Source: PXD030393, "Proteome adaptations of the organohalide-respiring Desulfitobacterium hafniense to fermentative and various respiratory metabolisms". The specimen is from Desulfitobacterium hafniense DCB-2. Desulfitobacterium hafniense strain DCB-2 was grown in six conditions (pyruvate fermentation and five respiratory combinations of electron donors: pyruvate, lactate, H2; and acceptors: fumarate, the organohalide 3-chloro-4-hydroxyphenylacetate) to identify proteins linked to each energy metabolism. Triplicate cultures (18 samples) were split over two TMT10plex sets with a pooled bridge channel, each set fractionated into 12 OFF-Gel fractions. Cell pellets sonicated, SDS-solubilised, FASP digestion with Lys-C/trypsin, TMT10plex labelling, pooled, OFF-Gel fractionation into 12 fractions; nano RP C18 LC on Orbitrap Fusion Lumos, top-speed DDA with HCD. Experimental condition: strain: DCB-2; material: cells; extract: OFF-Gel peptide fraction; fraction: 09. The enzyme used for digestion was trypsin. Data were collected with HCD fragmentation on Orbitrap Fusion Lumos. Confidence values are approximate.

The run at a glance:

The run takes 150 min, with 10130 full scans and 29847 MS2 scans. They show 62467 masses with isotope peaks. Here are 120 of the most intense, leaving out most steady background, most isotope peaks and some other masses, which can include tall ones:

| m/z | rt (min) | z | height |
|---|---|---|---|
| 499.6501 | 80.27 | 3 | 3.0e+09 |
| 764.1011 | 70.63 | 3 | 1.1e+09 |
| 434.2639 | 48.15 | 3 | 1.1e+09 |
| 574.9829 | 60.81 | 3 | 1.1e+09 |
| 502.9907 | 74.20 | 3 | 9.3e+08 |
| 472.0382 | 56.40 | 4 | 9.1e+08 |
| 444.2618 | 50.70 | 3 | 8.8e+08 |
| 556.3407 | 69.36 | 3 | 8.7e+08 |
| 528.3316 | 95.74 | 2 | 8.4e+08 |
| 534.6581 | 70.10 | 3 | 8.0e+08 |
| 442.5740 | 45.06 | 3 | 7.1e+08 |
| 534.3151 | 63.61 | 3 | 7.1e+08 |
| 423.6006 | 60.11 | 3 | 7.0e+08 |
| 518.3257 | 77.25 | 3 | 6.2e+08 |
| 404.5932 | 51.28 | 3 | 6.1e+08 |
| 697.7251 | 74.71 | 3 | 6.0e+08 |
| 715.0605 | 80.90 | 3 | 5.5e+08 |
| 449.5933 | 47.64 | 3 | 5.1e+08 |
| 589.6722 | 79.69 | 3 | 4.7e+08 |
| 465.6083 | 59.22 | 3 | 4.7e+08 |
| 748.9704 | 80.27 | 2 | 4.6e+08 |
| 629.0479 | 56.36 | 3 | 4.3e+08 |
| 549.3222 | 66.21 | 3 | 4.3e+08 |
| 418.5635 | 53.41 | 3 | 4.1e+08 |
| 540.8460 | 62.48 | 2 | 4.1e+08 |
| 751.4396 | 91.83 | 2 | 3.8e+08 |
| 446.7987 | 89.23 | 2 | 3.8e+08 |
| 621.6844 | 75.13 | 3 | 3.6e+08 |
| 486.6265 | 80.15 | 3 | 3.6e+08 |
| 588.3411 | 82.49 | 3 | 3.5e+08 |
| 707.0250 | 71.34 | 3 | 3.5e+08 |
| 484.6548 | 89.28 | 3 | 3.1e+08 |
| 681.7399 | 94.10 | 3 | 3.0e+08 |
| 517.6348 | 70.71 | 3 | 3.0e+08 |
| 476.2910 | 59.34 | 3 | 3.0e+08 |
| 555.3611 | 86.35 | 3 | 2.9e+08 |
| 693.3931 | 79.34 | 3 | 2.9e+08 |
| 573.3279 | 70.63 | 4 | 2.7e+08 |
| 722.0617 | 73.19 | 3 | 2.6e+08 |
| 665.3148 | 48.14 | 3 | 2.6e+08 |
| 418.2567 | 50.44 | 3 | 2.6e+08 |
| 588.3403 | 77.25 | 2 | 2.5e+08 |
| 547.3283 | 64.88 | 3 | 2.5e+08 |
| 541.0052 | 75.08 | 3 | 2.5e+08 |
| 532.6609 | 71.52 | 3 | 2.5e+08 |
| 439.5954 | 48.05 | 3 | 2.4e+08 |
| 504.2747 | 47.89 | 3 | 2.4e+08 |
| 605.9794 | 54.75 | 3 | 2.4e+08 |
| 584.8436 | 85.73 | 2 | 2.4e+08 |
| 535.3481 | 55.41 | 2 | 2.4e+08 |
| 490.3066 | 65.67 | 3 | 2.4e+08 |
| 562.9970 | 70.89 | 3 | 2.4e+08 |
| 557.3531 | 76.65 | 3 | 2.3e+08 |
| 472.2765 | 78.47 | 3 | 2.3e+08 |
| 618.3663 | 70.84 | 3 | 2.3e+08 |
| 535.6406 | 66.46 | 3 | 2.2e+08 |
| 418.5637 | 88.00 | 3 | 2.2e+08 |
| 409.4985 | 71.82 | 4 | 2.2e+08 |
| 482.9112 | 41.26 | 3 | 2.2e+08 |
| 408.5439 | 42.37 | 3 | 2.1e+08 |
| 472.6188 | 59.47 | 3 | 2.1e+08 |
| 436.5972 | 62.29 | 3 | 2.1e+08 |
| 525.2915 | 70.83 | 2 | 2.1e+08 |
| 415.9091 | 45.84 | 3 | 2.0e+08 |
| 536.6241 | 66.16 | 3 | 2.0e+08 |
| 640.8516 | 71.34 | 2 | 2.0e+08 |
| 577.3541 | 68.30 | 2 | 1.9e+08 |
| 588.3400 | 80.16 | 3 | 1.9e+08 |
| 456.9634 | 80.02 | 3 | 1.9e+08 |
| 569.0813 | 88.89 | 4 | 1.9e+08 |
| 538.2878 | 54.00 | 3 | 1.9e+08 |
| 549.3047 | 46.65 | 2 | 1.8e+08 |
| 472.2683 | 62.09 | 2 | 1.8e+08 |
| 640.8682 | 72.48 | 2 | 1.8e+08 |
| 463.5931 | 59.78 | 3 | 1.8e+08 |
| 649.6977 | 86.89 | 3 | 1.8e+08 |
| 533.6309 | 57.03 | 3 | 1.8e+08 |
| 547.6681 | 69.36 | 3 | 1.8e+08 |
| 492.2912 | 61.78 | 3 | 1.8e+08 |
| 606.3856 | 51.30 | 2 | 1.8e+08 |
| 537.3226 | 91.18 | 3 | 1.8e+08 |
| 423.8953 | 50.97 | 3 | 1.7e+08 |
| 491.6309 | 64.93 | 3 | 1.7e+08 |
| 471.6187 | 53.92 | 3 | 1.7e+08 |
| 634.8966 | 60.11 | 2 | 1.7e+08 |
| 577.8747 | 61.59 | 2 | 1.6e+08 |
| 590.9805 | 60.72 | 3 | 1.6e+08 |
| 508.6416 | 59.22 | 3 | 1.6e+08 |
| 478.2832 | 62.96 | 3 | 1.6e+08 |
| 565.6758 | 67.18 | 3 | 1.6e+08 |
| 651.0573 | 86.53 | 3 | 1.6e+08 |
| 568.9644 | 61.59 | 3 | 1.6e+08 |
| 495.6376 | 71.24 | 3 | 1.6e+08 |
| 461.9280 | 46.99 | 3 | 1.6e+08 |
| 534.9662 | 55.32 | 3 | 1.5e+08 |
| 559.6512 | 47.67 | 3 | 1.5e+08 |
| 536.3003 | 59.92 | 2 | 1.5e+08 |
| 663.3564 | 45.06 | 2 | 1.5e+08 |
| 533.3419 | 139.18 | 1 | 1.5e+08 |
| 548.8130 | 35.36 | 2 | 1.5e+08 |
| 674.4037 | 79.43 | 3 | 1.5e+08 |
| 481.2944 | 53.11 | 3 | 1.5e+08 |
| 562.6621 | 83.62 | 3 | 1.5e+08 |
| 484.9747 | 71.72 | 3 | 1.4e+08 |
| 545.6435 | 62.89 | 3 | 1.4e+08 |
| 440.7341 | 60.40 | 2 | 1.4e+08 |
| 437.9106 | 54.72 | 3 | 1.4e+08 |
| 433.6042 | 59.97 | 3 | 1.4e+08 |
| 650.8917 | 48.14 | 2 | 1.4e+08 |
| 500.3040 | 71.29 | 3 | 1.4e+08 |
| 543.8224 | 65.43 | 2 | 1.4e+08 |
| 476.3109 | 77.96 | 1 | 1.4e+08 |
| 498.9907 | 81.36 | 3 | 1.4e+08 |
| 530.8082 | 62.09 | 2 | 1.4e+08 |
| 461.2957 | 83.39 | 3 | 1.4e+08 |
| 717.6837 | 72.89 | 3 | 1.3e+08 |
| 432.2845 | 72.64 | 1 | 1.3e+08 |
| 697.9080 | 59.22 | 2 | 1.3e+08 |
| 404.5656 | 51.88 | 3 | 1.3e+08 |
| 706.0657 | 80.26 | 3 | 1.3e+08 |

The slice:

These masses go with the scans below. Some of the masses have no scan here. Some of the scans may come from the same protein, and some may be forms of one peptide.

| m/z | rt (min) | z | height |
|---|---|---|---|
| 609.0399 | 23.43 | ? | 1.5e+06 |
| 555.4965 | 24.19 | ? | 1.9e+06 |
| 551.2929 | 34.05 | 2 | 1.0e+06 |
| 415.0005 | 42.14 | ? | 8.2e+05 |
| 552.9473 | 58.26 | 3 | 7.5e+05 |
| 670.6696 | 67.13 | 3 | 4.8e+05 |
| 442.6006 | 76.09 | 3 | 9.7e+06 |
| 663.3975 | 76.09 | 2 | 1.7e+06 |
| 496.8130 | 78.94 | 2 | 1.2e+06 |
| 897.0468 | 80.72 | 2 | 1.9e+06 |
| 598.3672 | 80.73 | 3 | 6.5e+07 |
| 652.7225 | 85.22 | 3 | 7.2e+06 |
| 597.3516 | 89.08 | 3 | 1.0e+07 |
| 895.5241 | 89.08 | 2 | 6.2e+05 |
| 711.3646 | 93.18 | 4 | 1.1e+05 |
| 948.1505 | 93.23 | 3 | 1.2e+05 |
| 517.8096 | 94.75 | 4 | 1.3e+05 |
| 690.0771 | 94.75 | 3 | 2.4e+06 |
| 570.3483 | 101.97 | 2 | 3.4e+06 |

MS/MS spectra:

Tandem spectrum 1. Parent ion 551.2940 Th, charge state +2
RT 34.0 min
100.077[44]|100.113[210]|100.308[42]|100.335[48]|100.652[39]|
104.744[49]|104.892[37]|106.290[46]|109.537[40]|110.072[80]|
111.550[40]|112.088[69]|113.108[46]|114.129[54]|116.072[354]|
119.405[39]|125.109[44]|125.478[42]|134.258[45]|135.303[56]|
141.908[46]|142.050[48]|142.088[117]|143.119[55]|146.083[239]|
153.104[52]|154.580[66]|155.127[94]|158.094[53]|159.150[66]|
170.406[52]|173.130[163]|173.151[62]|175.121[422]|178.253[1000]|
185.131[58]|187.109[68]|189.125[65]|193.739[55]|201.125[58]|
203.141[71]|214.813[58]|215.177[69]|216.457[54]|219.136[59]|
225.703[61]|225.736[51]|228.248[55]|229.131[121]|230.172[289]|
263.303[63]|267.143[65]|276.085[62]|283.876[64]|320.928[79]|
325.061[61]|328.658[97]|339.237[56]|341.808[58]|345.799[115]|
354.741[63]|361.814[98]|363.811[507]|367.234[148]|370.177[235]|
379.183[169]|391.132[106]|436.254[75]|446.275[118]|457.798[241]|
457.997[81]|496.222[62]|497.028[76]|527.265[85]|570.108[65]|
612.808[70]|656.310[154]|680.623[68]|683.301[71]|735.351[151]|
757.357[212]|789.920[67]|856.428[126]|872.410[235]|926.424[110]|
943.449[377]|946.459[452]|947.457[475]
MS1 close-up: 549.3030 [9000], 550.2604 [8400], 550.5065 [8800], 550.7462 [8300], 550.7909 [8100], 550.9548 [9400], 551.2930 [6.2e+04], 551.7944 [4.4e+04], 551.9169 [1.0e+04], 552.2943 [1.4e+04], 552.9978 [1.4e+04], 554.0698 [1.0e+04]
Ion assignments: 175.121 y1+; 446.275 y4+; 735.351 y6+; 367.234 b1+; 527.265 b2+; 656.310 b3+; 757.357 b4+; 379.183 b4++; 856.428 b5+; 158.094 y1-NH3+; 229.131 y2-NH3+; 370.177 b4-H2O++; 339.237 a1+; 391.132 int C[+57.0215]ET; 110.072 Imm-H; 112.088 Imm-R-NH3; 230.172 whole tag
Possible identities:
- [+229.1629]-HC[+57.0215]ETVAR 98%

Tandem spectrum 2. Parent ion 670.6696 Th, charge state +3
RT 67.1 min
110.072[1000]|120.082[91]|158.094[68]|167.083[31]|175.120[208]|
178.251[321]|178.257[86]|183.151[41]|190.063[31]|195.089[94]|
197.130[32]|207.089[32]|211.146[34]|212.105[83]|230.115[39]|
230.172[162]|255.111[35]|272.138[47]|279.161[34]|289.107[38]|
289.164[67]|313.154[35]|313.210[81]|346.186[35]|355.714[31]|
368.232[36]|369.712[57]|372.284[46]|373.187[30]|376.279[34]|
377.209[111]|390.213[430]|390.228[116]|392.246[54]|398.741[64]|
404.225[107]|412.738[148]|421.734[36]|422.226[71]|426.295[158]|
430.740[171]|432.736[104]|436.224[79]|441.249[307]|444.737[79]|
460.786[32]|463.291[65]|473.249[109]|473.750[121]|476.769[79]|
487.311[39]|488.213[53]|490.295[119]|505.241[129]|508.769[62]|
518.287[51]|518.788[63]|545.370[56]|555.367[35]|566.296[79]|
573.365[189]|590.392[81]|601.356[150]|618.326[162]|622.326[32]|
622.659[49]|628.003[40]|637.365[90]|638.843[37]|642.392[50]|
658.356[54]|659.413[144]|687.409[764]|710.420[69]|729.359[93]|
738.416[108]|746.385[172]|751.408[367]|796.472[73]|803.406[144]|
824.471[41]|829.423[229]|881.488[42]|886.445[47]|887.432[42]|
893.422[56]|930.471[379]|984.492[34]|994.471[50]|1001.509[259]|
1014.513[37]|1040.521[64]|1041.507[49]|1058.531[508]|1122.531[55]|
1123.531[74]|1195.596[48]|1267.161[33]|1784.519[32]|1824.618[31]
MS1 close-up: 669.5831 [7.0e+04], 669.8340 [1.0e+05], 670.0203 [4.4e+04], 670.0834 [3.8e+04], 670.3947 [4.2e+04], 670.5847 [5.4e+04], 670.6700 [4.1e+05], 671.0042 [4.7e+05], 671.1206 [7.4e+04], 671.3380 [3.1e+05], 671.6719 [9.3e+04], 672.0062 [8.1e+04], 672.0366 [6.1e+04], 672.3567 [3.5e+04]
Ion assignments: 175.120 y1+; 289.164 y2+; 390.213 y3+; 505.241 y4+; 618.326 y5+; 746.385 y6+; 893.422 y7+; 994.471 y8+; 1122.531 y10+; 377.209 b1+; 490.295 b2+; 637.365 b3+; 751.408 b4+; 444.737 b5++; 473.249 b6++; 508.769 b7++; 158.094 y1-NH3+; 272.138 y2-NH3+; 373.187 y3-NH3+; 488.213 y4-NH3+; 729.359 y6-NH3+; 829.423 y7-CH4SO+; 930.471 y8-CH4SO+; 1001.509 y9-CH4SO+; 1058.531 y10-CH4SO+; 1195.596 y11-CH4SO+; 426.295 b2-CH4SO+; 573.365 b3-CH4SO+; 687.409 b4-CH4SO+; 824.471 b5-CH4SO+; 436.224 b5-NH3++; 881.488 b6-CH4SO+; 212.105 int GAT-H2O; 230.115 int GAT; 110.072 Imm-H; 120.082 Imm-F; 230.172 whole tag; 473.750 b6++ 13C; 1123.531 y10+ 13C
Possible identities:
- [+229.1629]-M[+15.9949]LFNHGATM[+15.9949]QLDTNR 99%

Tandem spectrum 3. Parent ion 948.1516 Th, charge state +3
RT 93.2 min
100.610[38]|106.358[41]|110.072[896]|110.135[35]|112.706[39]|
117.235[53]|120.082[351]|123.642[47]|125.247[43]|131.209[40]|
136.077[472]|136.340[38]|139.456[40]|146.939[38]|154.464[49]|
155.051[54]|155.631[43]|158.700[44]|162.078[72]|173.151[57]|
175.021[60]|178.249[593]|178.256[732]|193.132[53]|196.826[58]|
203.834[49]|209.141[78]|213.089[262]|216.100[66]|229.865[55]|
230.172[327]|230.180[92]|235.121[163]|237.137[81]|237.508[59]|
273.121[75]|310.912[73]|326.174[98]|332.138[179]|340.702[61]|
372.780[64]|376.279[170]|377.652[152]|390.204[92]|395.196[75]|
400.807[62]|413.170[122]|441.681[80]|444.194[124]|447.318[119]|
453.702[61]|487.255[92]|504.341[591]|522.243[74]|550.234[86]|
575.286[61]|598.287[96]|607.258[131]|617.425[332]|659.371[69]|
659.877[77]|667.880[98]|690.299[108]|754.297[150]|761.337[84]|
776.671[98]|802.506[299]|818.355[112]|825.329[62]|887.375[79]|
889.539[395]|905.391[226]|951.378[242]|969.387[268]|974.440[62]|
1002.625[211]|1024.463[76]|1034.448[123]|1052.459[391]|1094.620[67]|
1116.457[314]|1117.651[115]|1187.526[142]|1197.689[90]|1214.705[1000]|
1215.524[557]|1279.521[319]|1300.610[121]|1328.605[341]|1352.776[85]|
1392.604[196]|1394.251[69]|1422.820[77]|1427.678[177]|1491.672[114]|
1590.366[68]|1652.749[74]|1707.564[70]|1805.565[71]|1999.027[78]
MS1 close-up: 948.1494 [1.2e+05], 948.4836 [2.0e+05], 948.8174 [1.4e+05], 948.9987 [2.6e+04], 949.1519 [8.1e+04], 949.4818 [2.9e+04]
Ion assignments: 376.279 y1+; 447.318 y2+; 504.341 y3+; 617.425 y4+; 802.506 y6+; 889.539 y7+; 1002.625 y8+; 1117.651 y9+; 1214.705 y10+; 390.204 b1+; 550.234 b2+; 607.258 b3+; 754.297 b4+; 825.329 b5+; 969.387 b7+; 1116.457 b8+; 1279.521 b9+; 1392.604 b10+; 1491.672 b11+; 1197.689 y10-NH3+; 690.299 b4-CH4SO+; 761.337 b5-CH4SO+; 818.355 b6-CH4SO+; 905.391 b7-CH4SO+; 951.378 b7-H2O+; 1052.459 b8-CH4SO+; 1215.524 b9-CH4SO+; 1328.605 b10-CH4SO+; 1427.678 b11-CH4SO+; 522.243 a2+; 209.141 int VH-CO; 213.089 int PD; 216.100 int AGS; 235.121 int HP; 237.137 int VH; 273.121 int SGQ; 326.174 int PDL; 598.287 int PDLSGQ; 110.072 Imm-H; 120.082 Imm-F; 136.077 Imm-Y; 230.172 whole tag
Possible identities:
- [+229.1629]-C[+57.0215]C[+57.0215]GM[+15.9949]AGSFYLVHPDLSGQIGAK[+229.1629] 99%

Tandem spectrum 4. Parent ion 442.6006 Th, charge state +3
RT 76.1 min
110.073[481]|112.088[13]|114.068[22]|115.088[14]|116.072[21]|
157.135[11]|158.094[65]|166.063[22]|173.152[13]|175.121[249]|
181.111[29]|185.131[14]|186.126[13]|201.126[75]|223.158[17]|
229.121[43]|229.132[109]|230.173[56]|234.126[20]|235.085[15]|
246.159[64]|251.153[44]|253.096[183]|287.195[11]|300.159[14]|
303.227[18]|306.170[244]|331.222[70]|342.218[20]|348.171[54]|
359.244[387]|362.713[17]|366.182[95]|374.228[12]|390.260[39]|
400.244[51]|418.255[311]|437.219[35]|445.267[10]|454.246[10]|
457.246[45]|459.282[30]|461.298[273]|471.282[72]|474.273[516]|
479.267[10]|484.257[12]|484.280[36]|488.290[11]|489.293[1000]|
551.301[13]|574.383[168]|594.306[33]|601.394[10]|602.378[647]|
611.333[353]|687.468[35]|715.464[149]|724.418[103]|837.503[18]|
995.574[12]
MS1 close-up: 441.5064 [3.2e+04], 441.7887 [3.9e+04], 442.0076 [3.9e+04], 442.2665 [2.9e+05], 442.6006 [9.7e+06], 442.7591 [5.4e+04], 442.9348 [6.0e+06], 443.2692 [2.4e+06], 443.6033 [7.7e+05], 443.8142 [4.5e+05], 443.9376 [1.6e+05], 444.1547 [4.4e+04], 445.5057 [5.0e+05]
Ion assignments: 175.121 y1+; 246.159 y2+; 359.244 y3+; 474.273 y4+; 611.333 y5+; 306.170 y5++; 724.418 y6+; 362.713 y6++; 837.503 y7+; 995.574 y9+; 331.222 b1+; 418.255 b2+; 489.293 b3+; 602.378 b4+; 715.464 b5+; 484.280 b7++; 158.094 y1-NH3+; 229.132 y2-NH3+; 342.218 y3-NH3+; 457.246 y4-NH3+; 594.306 y5-NH3+; 400.244 b2-H2O+; 471.282 b3-H2O+; 303.227 a1+; 390.260 a2+; 461.298 a3+; 574.383 a4+; 687.468 a5+; 157.135 int AL-CO; 185.131 int AL; 201.126 int DI-CO; 223.158 int LH-CO; 229.121 int DI; 251.153 int LH; 253.096 int HD; 300.159 int DIA; 366.182 int LHD; 437.219 int HDIA; 479.267 int LLHD; 110.073 Imm-H; 112.088 Imm-R-NH3; 230.173 whole tag
Possible identities:
- [+229.1629]-TSALLHDIAR 99%

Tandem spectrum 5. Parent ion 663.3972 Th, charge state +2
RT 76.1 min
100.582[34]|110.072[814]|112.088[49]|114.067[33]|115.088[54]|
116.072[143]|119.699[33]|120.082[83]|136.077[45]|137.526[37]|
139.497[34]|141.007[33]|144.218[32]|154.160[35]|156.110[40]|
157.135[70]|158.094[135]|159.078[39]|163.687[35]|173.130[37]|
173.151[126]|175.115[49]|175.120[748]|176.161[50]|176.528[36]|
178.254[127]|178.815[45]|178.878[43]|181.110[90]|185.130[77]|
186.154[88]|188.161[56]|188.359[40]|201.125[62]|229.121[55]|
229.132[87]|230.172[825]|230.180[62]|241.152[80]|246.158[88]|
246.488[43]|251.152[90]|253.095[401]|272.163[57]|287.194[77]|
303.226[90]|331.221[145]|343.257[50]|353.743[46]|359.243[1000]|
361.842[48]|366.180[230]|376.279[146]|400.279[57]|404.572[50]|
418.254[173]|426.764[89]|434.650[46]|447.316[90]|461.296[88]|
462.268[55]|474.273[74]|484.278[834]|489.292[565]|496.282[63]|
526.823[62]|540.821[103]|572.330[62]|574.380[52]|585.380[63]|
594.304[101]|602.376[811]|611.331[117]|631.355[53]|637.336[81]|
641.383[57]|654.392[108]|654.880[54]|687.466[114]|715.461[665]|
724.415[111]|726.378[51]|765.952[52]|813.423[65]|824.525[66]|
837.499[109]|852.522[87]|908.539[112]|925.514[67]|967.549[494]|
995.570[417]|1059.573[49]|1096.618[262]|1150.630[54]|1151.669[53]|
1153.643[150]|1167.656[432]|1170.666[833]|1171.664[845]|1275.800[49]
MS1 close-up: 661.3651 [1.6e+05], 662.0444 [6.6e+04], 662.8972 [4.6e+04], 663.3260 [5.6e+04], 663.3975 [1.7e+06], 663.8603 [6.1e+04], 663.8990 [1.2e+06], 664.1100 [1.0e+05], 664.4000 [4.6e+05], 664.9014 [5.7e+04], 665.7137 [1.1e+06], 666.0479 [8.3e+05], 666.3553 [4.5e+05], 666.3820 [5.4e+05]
Same neutral mass as scan 4, at another charge and at about the same time. Shared peaks include that scan's y1+, y2+, y3+, y4+, y5+, y6+, y7+ and y9+.
Ion assignments: 175.120 y1+; 246.158 y2+; 359.243 y3+; 474.273 y4+; 611.331 y5+; 724.415 y6+; 837.499 y7+; 908.539 y8+; 995.570 y9+; 331.221 b1+; 418.254 b2+; 489.292 b3+; 602.376 b4+; 715.461 b5+; 852.522 b6+; 426.764 b6++; 967.549 b7+; 484.278 b7++; 540.821 b8++; 1151.669 b9+; 158.094 y1-NH3+; 229.132 y2-NH3+; 594.304 y5-NH3+; 303.226 a1+; 461.296 a3+; 574.380 a4+; 687.466 a5+; 824.525 a6+; 654.392 prec-H2O++; 654.880 prec-NH3++; 157.135 int AL-CO; 159.078 int SA; 185.130 int AL; 201.125 int DI-CO; 229.121 int DI; 251.152 int LH; 253.095 int HD; 272.163 int SAL; 366.180 int LHD; 110.072 Imm-H; 112.088 Imm-R-NH3; 230.172 whole tag
Possible identities:
- [+229.1629]-TSALLHDIAR 99%

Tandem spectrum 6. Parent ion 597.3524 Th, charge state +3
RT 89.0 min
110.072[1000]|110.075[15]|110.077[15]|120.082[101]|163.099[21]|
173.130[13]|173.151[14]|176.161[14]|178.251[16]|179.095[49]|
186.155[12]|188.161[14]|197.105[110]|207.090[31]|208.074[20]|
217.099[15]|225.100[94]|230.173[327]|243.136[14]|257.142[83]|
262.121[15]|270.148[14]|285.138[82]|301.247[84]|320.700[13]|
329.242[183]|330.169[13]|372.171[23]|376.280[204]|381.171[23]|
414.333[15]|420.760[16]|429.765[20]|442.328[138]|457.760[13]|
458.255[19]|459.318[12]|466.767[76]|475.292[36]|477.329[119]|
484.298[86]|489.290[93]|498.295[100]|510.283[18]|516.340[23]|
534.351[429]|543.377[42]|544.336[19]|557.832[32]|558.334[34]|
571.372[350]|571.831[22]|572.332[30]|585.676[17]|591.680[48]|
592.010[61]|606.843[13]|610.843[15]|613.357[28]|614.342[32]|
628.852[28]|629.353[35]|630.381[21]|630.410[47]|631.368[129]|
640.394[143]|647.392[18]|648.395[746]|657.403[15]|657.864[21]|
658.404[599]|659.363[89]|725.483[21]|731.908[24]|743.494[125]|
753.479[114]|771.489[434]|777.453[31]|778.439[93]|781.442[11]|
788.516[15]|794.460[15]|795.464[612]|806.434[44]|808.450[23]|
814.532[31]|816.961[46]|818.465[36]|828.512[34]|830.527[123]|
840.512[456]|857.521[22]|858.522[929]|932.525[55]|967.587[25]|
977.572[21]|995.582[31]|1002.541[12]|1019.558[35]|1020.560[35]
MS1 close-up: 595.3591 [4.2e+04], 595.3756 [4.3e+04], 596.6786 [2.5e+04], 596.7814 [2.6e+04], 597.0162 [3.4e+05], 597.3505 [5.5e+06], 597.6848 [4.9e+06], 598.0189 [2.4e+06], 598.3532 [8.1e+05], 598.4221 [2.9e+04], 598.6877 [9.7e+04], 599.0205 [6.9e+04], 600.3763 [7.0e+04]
Ion assignments: 376.280 y1+; 477.329 y2+; 534.351 y3+; 648.395 y4+; 795.464 y5+; 932.525 y6+; 466.767 y6++; 1019.558 y7+; 510.283 y7++; 329.242 b1+; 442.328 b2+; 571.372 b3+; 658.404 b4+; 771.489 b5+; 858.522 b6+; 995.582 b7+; 498.295 b7++; 571.831 b8++; 628.852 b9++; 459.318 y2-H2O+; 516.340 y3-H2O+; 630.381 y4-H2O+; 631.368 y4-NH3+; 777.453 y5-H2O+; 778.439 y5-NH3+; 457.760 y6-H2O++; 458.255 y6-NH3++; 640.394 b4-H2O+; 753.479 b5-H2O+; 840.512 b6-H2O+; 977.572 b7-H2O+; 489.290 b7-H2O++; 301.247 a1+; 414.333 a2+; 543.377 a3+; 630.410 a4+; 743.494 a5+; 830.527 a6+; 967.587 a7+; 591.680 prec-NH3+++; 197.105 int SH-CO; 207.090 int SH-H2O; 225.100 int SH; 243.136 int LE; 257.142 int HF-CO; 262.121 int FN; 285.138 int HF; 330.169 int LES; 372.171 int SHF; 110.072 Imm-H; 120.082 Imm-F; 230.173 whole tag; 572.332 b8++ 13C; 592.010 prec-NH3+++ 13C; 629.353 b9++ 13C; 1020.560 y7+ 13C
Possible identities:
- [+229.1629]-VLESLSHFNGTK[+229.1629] 99%

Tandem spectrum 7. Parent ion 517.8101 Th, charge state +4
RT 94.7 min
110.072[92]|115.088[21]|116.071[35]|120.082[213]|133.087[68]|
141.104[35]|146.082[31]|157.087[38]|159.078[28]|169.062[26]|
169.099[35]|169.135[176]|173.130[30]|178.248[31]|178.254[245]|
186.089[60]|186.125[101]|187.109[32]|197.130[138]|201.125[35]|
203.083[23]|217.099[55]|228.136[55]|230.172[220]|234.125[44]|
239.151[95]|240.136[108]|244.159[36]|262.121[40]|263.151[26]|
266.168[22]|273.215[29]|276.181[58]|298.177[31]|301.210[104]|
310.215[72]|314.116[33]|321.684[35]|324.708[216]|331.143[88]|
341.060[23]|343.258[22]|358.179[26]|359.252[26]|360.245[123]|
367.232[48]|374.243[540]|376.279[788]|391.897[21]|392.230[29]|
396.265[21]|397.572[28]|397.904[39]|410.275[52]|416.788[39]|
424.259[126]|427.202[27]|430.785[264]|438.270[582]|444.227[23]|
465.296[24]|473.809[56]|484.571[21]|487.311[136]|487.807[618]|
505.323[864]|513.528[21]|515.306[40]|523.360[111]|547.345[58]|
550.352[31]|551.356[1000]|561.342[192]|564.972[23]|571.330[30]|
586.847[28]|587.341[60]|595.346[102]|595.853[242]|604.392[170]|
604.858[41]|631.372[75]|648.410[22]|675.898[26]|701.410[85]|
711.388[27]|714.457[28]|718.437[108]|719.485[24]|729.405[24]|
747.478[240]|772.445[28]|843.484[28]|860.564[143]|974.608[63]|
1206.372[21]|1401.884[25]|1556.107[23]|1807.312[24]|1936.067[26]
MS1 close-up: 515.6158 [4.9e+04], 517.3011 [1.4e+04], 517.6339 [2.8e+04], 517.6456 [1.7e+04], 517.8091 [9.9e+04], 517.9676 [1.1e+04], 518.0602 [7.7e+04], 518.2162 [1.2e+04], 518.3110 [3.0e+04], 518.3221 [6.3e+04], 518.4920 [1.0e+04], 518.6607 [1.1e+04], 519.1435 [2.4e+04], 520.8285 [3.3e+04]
Ion assignments: 376.279 y1+; 505.323 y2+; 604.392 y3+; 718.437 y4+; 301.210 b1+; 438.270 b2+; 551.356 b3+; 276.181 b3++; 648.410 b4+; 324.708 b4++; 747.478 b5+; 374.243 b5++; 860.564 b6+; 430.785 b6++; 974.608 b7+; 487.807 b7++; 561.342 b8++; 604.858 b9++; 675.898 b11++; 359.252 y1-NH3+; 487.311 y2-H2O+; 244.159 y2-H2O++; 701.410 y4-NH3+; 772.445 y5-NH3+; 843.484 y6-NH3+; 595.853 b9-H2O++; 631.372 b10-H2O++; 273.215 a1+; 410.275 a2+; 523.360 a3+; 719.485 a5+; 159.078 int SA; 169.135 int PV-CO; 186.089 int AN; 197.130 int PV; 228.136 int LN; 234.125 int NF-CO; 262.121 int NF; 310.215 int IPV; 424.259 int PVLN; 571.330 int PVLNF; 110.072 Imm-H; 120.082 Imm-F; 230.172 whole tag
Possible identities:
- [+229.1629]-AHIPVLNFSAANVEK[+229.1629] 99%

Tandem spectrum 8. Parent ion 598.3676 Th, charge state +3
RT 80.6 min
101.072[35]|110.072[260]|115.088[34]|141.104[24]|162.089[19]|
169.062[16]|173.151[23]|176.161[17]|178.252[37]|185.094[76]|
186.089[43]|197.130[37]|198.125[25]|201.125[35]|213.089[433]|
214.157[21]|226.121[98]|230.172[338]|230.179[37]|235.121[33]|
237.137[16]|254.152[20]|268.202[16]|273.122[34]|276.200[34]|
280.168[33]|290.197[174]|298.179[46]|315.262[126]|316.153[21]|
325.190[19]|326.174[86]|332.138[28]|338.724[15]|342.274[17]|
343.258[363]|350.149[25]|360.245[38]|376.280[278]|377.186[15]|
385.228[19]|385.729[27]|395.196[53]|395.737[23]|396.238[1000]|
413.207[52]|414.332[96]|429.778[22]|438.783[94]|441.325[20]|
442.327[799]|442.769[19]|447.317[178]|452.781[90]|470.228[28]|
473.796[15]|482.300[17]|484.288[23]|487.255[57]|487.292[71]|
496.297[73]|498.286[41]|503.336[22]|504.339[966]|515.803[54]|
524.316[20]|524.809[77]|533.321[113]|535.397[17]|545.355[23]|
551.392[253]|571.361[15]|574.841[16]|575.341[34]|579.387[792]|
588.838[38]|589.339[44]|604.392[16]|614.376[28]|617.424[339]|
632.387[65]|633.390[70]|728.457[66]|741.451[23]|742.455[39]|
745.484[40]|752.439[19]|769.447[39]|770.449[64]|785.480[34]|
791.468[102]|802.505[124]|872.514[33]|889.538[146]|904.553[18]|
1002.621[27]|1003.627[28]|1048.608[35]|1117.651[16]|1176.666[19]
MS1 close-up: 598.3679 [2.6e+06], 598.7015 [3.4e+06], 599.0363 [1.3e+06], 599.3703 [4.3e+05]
Against scan 3, the neutral mass is about 1049.35 Da lighter. Shared peaks include that scan's y1+, y2+, y3+, y4+, y6+, y7+, y8+ and y9+. Shifted by that mass: scan 3's b10+ to 343.258 (b1+ here), b11+ to 442.327 (b2+ here).
Ion assignments: 376.280 y1+; 447.317 y2+; 504.339 y3+; 617.424 y4+; 745.484 y5+; 802.505 y6+; 889.538 y7+; 1002.621 y8+; 1117.651 y9+; 343.258 b1+; 442.327 b2+; 579.387 b3+; 290.197 b3++; 338.724 b4++; 791.468 b5+; 396.238 b5++; 904.553 b6+; 452.781 b6++; 496.297 b7++; 1048.608 b8+; 524.809 b8++; 1176.666 b9+; 588.838 b9++; 728.457 y5-NH3+; 785.480 y6-NH3+; 872.514 y7-NH3+; 487.292 b7-H2O++; 515.803 b8-H2O++; 315.262 a1+; 414.332 a2+; 551.392 a3+; 185.094 int PD-CO; 186.089 int GQ; 201.125 int LS; 213.089 int PD; 235.121 int HP; 237.137 int VH; 273.122 int SGQ; 316.153 int DLS; 326.174 int PDL; 350.149 int HPD; 413.207 int PDLS; 470.228 int PDLSG; 101.072 Imm-Q; 110.072 Imm-H; 230.172 whole tag; 589.339 b9++ 13C; 1003.627 y8+ 13C
Possible identities:
- [+229.1629]-LVHPDLSGQIGAK[+229.1629] 99%

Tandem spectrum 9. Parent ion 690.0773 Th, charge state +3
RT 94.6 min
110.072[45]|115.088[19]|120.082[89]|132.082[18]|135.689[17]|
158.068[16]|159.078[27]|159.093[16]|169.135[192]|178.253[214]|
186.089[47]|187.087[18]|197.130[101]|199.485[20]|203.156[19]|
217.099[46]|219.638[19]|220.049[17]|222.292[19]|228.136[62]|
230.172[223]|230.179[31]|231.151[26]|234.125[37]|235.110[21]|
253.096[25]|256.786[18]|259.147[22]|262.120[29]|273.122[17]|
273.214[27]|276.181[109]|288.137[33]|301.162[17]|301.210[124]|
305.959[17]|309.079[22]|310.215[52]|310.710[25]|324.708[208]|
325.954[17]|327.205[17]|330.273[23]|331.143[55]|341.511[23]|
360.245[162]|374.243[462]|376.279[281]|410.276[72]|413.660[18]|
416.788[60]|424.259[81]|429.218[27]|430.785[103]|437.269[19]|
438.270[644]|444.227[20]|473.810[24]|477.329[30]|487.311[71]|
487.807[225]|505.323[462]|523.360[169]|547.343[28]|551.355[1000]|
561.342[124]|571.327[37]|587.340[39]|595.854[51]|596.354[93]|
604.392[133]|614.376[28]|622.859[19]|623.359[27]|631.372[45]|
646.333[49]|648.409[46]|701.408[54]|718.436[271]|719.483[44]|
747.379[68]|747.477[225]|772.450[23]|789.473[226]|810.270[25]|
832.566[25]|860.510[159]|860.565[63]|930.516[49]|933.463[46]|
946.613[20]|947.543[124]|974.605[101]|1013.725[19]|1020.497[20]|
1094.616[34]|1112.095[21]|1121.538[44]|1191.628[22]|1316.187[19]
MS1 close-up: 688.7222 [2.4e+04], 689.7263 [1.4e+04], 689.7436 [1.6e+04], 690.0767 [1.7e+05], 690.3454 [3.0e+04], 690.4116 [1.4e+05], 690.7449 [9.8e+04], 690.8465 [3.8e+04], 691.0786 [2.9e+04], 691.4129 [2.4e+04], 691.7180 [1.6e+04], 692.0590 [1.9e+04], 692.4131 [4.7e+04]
The same neutral mass as scan 7, at another charge and at about the same time. Shared peaks include that scan's b6++, b7+, b7++, b8++, y1+, y2+, y3+ and y4+.
Ion assignments: 376.279 y1+; 505.323 y2+; 604.392 y3+; 718.436 y4+; 789.473 y5+; 860.510 y6+; 947.543 y7+; 1094.616 y8+; 301.210 b1+; 438.270 b2+; 219.638 b2++; 551.355 b3+; 276.181 b3++; 648.409 b4+; 324.708 b4++; 747.477 b5+; 374.243 b5++; 860.565 b6+; 430.785 b6++; 974.605 b7+; 487.807 b7++; 561.342 b8++; 487.311 y2-H2O+; 701.408 y4-NH3+; 772.450 y5-NH3+; 930.516 y7-NH3+; 1191.628 y9-NH3+; 595.854 b9-H2O++; 631.372 b10-H2O++; 273.214 a1+; 410.276 a2+; 523.360 a3+; 719.483 a5+; 832.566 a6+; 946.613 a7+; 159.078 int SA; 169.135 int PV-CO; 186.089 int AN; 197.130 int PV; 217.099 int FS-H2O; 228.136 int LN; 234.125 int NF-CO; 235.110 int FS; 262.120 int NF; 310.215 int IPV; 327.205 int VLN; 424.259 int PVLN; 571.327 int PVLNF; 110.072 Imm-H; 120.082 Imm-F; 230.172 whole tag
Possible identities:
- [+229.1629]-AHIPVLNFSAANVEK[+229.1629] 99%

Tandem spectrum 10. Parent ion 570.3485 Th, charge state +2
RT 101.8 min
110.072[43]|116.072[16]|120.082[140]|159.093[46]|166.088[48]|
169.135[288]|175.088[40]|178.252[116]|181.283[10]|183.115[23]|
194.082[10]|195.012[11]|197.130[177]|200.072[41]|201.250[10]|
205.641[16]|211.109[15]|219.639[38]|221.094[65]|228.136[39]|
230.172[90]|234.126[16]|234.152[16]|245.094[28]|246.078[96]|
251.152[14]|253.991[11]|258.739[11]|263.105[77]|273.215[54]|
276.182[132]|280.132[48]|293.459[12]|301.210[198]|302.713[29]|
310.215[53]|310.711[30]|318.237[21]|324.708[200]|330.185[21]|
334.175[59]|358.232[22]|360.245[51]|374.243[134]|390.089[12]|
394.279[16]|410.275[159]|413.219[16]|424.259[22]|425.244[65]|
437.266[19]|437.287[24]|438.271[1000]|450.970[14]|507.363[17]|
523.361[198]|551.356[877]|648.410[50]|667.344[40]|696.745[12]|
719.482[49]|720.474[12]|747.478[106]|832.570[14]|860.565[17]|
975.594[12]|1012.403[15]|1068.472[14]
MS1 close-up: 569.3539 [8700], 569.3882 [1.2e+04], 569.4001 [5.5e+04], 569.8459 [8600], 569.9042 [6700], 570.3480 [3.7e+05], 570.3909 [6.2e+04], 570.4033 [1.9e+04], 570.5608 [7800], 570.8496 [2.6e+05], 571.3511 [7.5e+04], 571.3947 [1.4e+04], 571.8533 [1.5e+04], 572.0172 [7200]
Against scan 9, this peptide measures about 928.53 Da lighter. Shared peaks include that scan's b1+, b2+, b3+, b4+, b4++, b5+, b5++ and b6+. Shifted by that mass: that scan's y8+ to 166.088 (y1+ here).
Ion assignments: 166.088 y1+; 280.132 y2+; 301.210 b1+; 438.271 b2+; 551.356 b3+; 648.410 b4+; 324.708 b4++; 747.478 b5+; 374.243 b5++; 860.565 b6+; 263.105 y2-NH3+; 273.215 a1+; 410.275 a2+; 523.361 a3+; 719.482 a5+; 832.570 a6+; 169.135 int PV-CO; 197.130 int PV; 228.136 int LN; 251.152 int HI; 310.215 int IPV; 424.259 int PVLN; 110.072 Imm-H; 120.082 Imm-F; 230.172 whole tag
Possible identities:
- [+229.1629]-AHIPVLNF 99%

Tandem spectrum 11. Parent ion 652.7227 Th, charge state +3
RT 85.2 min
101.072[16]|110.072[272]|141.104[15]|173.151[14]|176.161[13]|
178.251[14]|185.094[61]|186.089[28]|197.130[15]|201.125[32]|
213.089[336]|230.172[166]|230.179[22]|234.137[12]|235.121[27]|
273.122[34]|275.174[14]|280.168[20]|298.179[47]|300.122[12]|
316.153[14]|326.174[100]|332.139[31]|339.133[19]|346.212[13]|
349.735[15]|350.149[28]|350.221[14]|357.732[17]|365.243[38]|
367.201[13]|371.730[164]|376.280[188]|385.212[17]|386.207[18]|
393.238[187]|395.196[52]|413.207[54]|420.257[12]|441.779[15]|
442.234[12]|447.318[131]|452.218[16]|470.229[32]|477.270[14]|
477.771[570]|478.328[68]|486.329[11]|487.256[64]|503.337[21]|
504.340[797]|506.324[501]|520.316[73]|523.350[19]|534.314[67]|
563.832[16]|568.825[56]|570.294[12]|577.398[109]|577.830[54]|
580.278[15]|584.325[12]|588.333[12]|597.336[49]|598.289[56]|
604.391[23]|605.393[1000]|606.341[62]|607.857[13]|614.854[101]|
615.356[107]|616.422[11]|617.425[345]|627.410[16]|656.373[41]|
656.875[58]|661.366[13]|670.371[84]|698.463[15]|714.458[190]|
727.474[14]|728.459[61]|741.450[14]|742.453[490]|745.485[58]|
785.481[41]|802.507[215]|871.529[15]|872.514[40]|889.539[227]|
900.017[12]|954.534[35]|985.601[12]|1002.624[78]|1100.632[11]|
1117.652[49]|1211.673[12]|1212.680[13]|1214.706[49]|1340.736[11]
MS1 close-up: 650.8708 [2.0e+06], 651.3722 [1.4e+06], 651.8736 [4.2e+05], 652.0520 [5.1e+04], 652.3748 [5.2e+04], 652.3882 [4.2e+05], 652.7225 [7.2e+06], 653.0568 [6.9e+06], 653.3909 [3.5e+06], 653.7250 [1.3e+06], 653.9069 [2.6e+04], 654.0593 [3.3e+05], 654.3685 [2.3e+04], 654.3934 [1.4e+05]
Compared with scan 8, the neutral mass is about 163.07 Da heavier. Recurring here: scan 8's y2+, y3+, y4+, y5+, y6+, y7+, y8+ and y9+. Moved by the same mass, divided by the ion's charge: scan 8's b1+ to 506.324 (b2+ here), b2+ to 605.393 (b3+ here), b3+ to 742.453 (b4+ here), b3++ to 371.730 (b4++ here), b4++ to 420.257 (b5++ here).
Ion assignments: 376.280 y1+; 447.318 y2+; 504.340 y3+; 617.425 y4+; 745.485 y5+; 802.507 y6+; 889.539 y7+; 1002.624 y8+; 1117.652 y9+; 1214.706 y10+; 607.857 y10++; 393.238 b1+; 506.324 b2+; 605.393 b3+; 742.453 b4+; 371.730 b4++; 420.257 b5++; 954.534 b6+; 477.771 b6++; 534.314 b7++; 577.830 b8++; 1211.673 b9+; 606.341 b9++; 670.371 b10++; 486.329 y3-H2O+; 728.459 y5-NH3+; 785.481 y6-NH3+; 871.529 y7-H2O+; 872.514 y7-NH3+; 985.601 y8-NH3+; 1100.632 y9-NH3+; 568.825 b8-H2O++; 597.336 b9-H2O++; 661.366 b10-H2O++; 365.243 a1+; 478.328 a2+; 577.398 a3+; 714.458 a4+; 185.094 int PD-CO; 186.089 int GQ; 201.125 int LS; 213.089 int PD; 235.121 int HP; 273.122 int SGQ; 316.153 int DLS; 326.174 int PDL; 350.149 int HPD; 350.221 int LVH; 386.207 int LSGQ; 413.207 int PDLS; 470.229 int PDLSG; 598.289 int PDLSGQ; 101.072 Imm-Q; 110.072 Imm-H; 230.172 whole tag; 1212.680 b9+ 13C
Possible identities:
- [+229.1629]-YLVHPDLSGQIGAK[+229.1629] 99%

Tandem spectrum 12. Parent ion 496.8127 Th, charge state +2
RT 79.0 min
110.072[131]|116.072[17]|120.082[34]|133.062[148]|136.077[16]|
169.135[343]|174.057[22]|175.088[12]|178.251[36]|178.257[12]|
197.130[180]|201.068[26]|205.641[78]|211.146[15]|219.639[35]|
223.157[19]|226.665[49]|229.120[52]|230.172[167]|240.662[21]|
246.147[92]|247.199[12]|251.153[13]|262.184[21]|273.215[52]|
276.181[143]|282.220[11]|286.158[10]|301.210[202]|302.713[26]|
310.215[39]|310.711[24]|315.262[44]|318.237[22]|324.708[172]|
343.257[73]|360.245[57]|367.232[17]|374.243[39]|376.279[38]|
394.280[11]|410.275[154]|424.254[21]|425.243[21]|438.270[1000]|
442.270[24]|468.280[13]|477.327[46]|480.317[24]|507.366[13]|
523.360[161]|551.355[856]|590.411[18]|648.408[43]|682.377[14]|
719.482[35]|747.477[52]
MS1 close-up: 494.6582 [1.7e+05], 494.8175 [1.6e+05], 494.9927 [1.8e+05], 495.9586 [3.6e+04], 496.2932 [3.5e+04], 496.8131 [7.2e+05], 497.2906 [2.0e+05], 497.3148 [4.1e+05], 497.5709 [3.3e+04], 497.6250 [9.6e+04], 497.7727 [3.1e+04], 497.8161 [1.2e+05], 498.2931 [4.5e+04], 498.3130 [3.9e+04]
Compared with scan 10, the neutral mass is about 147.07 Da lighter. Recurring here: scan 10's b1+, b2+, b3+, b4+, b4++, b5+ and b5++. Shifted by that mass: scan 10's y2+ to 133.062 (y1+ here).
Ion assignments: 133.062 y1+; 246.147 y2+; 442.270 y4+; 301.210 b1+; 438.270 b2+; 551.355 b3+; 648.408 b4+; 324.708 b4++; 747.477 b5+; 374.243 b5++; 229.120 y2-NH3+; 425.243 y4-NH3+; 273.215 a1+; 410.275 a2+; 523.360 a3+; 719.482 a5+; 169.135 int PV-CO; 197.130 int PV; 211.146 int IP; 223.157 int HI-CO; 251.153 int HI; 310.215 int IPV; 110.072 Imm-H; 230.172 whole tag
Possible identities:
- [+229.1629]-AHIPVLN 98%

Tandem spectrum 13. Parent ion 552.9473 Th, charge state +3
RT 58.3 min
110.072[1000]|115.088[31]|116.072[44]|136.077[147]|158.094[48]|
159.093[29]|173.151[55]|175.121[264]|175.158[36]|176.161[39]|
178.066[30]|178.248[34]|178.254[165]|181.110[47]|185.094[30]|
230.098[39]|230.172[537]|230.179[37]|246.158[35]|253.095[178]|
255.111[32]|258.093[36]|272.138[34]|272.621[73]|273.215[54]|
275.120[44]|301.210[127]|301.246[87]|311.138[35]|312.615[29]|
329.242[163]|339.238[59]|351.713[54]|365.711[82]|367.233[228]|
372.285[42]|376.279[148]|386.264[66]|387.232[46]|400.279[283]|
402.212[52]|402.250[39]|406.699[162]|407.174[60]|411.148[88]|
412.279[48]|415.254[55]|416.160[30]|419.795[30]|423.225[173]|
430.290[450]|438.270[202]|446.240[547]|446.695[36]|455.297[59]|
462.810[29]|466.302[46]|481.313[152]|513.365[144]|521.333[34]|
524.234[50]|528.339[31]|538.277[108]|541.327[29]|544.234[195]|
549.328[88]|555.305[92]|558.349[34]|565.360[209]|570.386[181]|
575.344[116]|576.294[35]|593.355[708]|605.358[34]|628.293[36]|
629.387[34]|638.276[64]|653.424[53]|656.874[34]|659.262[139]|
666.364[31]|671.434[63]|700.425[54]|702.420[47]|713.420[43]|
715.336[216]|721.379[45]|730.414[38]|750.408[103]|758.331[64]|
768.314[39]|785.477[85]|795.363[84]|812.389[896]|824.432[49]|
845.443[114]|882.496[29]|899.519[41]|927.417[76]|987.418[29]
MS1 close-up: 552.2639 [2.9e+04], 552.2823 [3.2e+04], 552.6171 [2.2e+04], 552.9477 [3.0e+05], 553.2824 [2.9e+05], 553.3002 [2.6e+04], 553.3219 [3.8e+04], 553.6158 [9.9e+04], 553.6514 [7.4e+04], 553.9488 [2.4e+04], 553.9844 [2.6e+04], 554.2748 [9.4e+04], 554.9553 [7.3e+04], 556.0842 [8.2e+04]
Ion assignments: 175.121 y1+; 402.250 y3+; 555.305 y4+; 715.336 y5+; 812.389 y6+; 406.699 y6++; 927.417 y7+; 329.242 b1+; 430.290 b2+; 593.355 b3+; 730.414 b4+; 365.711 b4++; 845.443 b5+; 423.225 b5++; 628.293 b8++; 158.094 y1-NH3+; 272.138 y2-NH3+; 538.277 y4-NH3+; 795.363 y6-NH3+; 524.234 y8-NH3++; 412.279 b2-H2O+; 575.344 b3-H2O+; 301.246 a1+; 565.360 a3+; 702.420 a4+; 230.098 int PC[+57.0215]-CO; 253.095 int HD; 258.093 int PC[+57.0215]; 411.148 int PC[+57.0215]H[+15.9949]; 416.160 int YHD; 638.276 int PC[+57.0215]H[+15.9949]LN; 110.072 Imm-H; 136.077 Imm-Y; 230.172 whole tag
Possible identities:
- [+229.1629]-VTYHDPC[+57.0215]H[+15.9949]LNR 90%

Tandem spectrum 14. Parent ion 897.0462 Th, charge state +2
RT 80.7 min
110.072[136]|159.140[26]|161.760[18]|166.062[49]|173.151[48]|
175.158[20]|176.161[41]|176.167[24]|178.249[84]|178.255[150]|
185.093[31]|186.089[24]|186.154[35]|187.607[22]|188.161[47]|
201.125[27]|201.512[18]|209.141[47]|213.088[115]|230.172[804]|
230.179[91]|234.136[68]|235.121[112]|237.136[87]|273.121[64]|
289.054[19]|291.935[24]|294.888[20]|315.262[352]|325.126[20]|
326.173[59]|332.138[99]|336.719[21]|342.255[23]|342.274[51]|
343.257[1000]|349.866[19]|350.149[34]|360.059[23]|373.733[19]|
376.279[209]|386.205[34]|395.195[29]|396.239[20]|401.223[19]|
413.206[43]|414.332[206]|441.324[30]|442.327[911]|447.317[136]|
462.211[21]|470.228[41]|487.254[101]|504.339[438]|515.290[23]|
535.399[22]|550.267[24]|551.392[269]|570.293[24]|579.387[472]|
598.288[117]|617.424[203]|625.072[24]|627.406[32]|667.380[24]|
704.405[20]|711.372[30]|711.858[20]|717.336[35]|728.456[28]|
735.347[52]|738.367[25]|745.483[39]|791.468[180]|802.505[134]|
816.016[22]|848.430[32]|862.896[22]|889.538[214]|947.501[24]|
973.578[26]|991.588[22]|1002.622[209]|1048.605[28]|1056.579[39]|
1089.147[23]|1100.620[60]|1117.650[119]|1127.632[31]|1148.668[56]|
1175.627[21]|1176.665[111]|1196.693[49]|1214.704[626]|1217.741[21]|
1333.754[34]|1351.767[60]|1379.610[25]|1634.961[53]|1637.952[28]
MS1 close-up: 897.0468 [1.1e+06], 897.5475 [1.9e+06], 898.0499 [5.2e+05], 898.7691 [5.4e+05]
The same neutral mass as scan 8, at another charge and at about the same time. The peaks in common include scan 8's y2+, y3+, y4+, y5+, y6+, y7+, y8+ and y9+.
Ion assignments: 376.279 y1+; 447.317 y2+; 504.339 y3+; 617.424 y4+; 745.483 y5+; 802.505 y6+; 889.538 y7+; 1002.622 y8+; 1117.650 y9+; 1214.704 y10+; 1351.767 y11+; 343.257 b1+; 442.327 b2+; 579.387 b3+; 791.468 b5+; 991.588 b7+; 1048.605 b8+; 1176.665 b9+; 728.456 y5-NH3+; 1100.620 y9-NH3+; 1196.693 y10-H2O+; 1333.754 y11-H2O+; 667.380 y11-H2O++; 973.578 b7-H2O+; 315.262 a1+; 414.332 a2+; 551.392 a3+; 1148.668 a9+; 185.093 int PD-CO; 186.089 int GQ; 201.125 int LS; 209.141 int VH-CO; 213.088 int PD; 235.121 int HP; 237.136 int VH; 273.121 int SGQ; 326.173 int PDL; 350.149 int HPD; 386.205 int LSGQ; 413.206 int PDLS; 470.228 int PDLSG; 598.288 int PDLSGQ; 110.072 Imm-H; 230.172 whole tag
Possible identities:
- [+229.1629]-LVHPDLSGQIGAK[+229.1629] 99%

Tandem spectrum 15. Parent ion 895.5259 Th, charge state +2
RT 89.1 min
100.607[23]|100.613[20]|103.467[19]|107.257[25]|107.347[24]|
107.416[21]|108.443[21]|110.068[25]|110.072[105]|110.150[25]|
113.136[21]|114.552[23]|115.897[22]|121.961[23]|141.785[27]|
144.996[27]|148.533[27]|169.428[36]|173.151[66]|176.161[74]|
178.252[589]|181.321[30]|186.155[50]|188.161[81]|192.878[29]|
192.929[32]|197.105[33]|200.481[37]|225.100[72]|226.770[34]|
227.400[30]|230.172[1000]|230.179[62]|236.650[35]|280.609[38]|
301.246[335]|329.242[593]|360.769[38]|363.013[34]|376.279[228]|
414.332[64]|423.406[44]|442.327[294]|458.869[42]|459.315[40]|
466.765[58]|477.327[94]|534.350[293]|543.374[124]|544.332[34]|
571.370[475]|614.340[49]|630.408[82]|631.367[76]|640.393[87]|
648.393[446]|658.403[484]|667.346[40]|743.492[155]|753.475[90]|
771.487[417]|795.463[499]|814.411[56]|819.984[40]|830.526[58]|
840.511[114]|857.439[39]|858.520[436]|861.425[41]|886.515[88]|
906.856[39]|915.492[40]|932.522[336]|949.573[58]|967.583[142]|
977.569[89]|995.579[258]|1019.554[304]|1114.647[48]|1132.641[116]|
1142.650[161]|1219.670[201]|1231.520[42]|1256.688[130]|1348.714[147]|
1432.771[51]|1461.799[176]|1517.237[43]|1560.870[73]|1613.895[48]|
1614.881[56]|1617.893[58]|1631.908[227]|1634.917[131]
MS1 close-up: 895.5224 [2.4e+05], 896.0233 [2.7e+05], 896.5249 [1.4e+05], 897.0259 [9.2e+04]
The same neutral mass as scan 6, at another charge and at about the same time. The peaks in common include scan 6's y1+, y2+, y3+, y4+, y5+, y6+, y6++ and y7+.
Ion assignments: 376.279 y1+; 477.327 y2+; 534.350 y3+; 648.393 y4+; 795.463 y5+; 932.522 y6+; 466.765 y6++; 1019.554 y7+; 1132.641 y8+; 1219.670 y9+; 1348.714 y10+; 1461.799 y11+; 329.242 b1+; 442.327 b2+; 571.370 b3+; 658.403 b4+; 771.487 b5+; 858.520 b6+; 995.579 b7+; 1142.650 b8+; 1256.688 b9+; 459.315 y2-H2O+; 631.367 y4-NH3+; 915.492 y6-NH3+; 640.393 b4-H2O+; 753.475 b5-H2O+; 840.511 b6-H2O+; 977.569 b7-H2O+; 301.246 a1+; 414.332 a2+; 543.374 a3+; 630.408 a4+; 743.492 a5+; 830.526 a6+; 967.583 a7+; 886.515 prec-H2O++; 197.105 int SH-CO; 225.100 int SH; 110.072 Imm-H; 230.172 whole tag
Possible identities:
- [+229.1629]-VLESLSHFNGTK[+229.1629] 99%

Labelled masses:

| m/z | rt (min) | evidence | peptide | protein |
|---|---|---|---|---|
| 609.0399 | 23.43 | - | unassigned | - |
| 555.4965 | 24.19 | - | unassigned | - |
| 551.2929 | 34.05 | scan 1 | [+229.1629]-HC[+57.0215]ETVAR | Metal dependent phosphohydrolase (B8G0A1) |
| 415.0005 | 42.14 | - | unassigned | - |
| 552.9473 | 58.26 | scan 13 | [+229.1629]-VTYHDPC[+57.0215]H[+15.9949]LNR | Glycolate oxidase iron-sulfur subunit (B8FWM0) |
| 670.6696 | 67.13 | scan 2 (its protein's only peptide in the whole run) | [+229.1629]-M[+15.9949]LFNHGATM[+15.9949]QLDTNR | Ferredoxin (B8FUF8) (rests on one peptide) |
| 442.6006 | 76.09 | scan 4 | [+229.1629]-TSALLHDIAR | Metal dependent phosphohydrolase (B8G0A1) |
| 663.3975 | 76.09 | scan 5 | [+229.1629]-TSALLHDIAR | Metal dependent phosphohydrolase (B8G0A1) |
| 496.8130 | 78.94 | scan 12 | [+229.1629]-AHIPVLN | murC |
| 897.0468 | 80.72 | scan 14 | [+229.1629]-LVHPDLSGQIGAK[+229.1629] | Glycolate oxidase iron-sulfur subunit (B8FWM0) |
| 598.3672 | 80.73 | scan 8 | [+229.1629]-LVHPDLSGQIGAK[+229.1629] | Glycolate oxidase iron-sulfur subunit (B8FWM0) |
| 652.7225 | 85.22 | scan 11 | [+229.1629]-YLVHPDLSGQIGAK[+229.1629] | Glycolate oxidase iron-sulfur subunit (B8FWM0) |
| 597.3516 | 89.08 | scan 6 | [+229.1629]-VLESLSHFNGTK[+229.1629] | murC |
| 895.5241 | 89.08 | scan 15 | [+229.1629]-VLESLSHFNGTK[+229.1629] | murC |
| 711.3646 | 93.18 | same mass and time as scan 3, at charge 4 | [+229.1629]-C[+57.0215]C[+57.0215]GM[+15.9949]AGSFYLVHPDLSGQIGAK[+229.1629] | Glycolate oxidase iron-sulfur subunit (B8FWM0) |
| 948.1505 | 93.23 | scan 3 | [+229.1629]-C[+57.0215]C[+57.0215]GM[+15.9949]AGSFYLVHPDLSGQIGAK[+229.1629] | Glycolate oxidase iron-sulfur subunit (B8FWM0) |
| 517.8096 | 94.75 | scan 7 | [+229.1629]-AHIPVLNFSAANVEK[+229.1629] | murC |
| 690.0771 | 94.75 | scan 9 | [+229.1629]-AHIPVLNFSAANVEK[+229.1629] | murC |
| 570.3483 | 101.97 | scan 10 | [+229.1629]-AHIPVLNF | murC |

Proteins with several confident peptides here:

- Scans 1, 4 and 5: 2 peptides of Metal dependent phosphohydrolase (Dhaf_3139, B8G0A1). These scans cover residues 236-242 and 265-274 of its 389 residues.
- Scans 3, 8, 11, 13 and 14: 4 peptides of Glycolate oxidase iron-sulfur subunit (Dhaf_4517, B8FWM0). These scans cover residues 314-324 and 353-374 of its 434 residues.
- Scans 6, 7, 9, 10, 12 and 15: 4 peptides of UDP-N-acetylmuramate--L-alanine ligase (murC, Q24ZG1). These scans cover residues 48-62 and 295-306 of its 449 residues.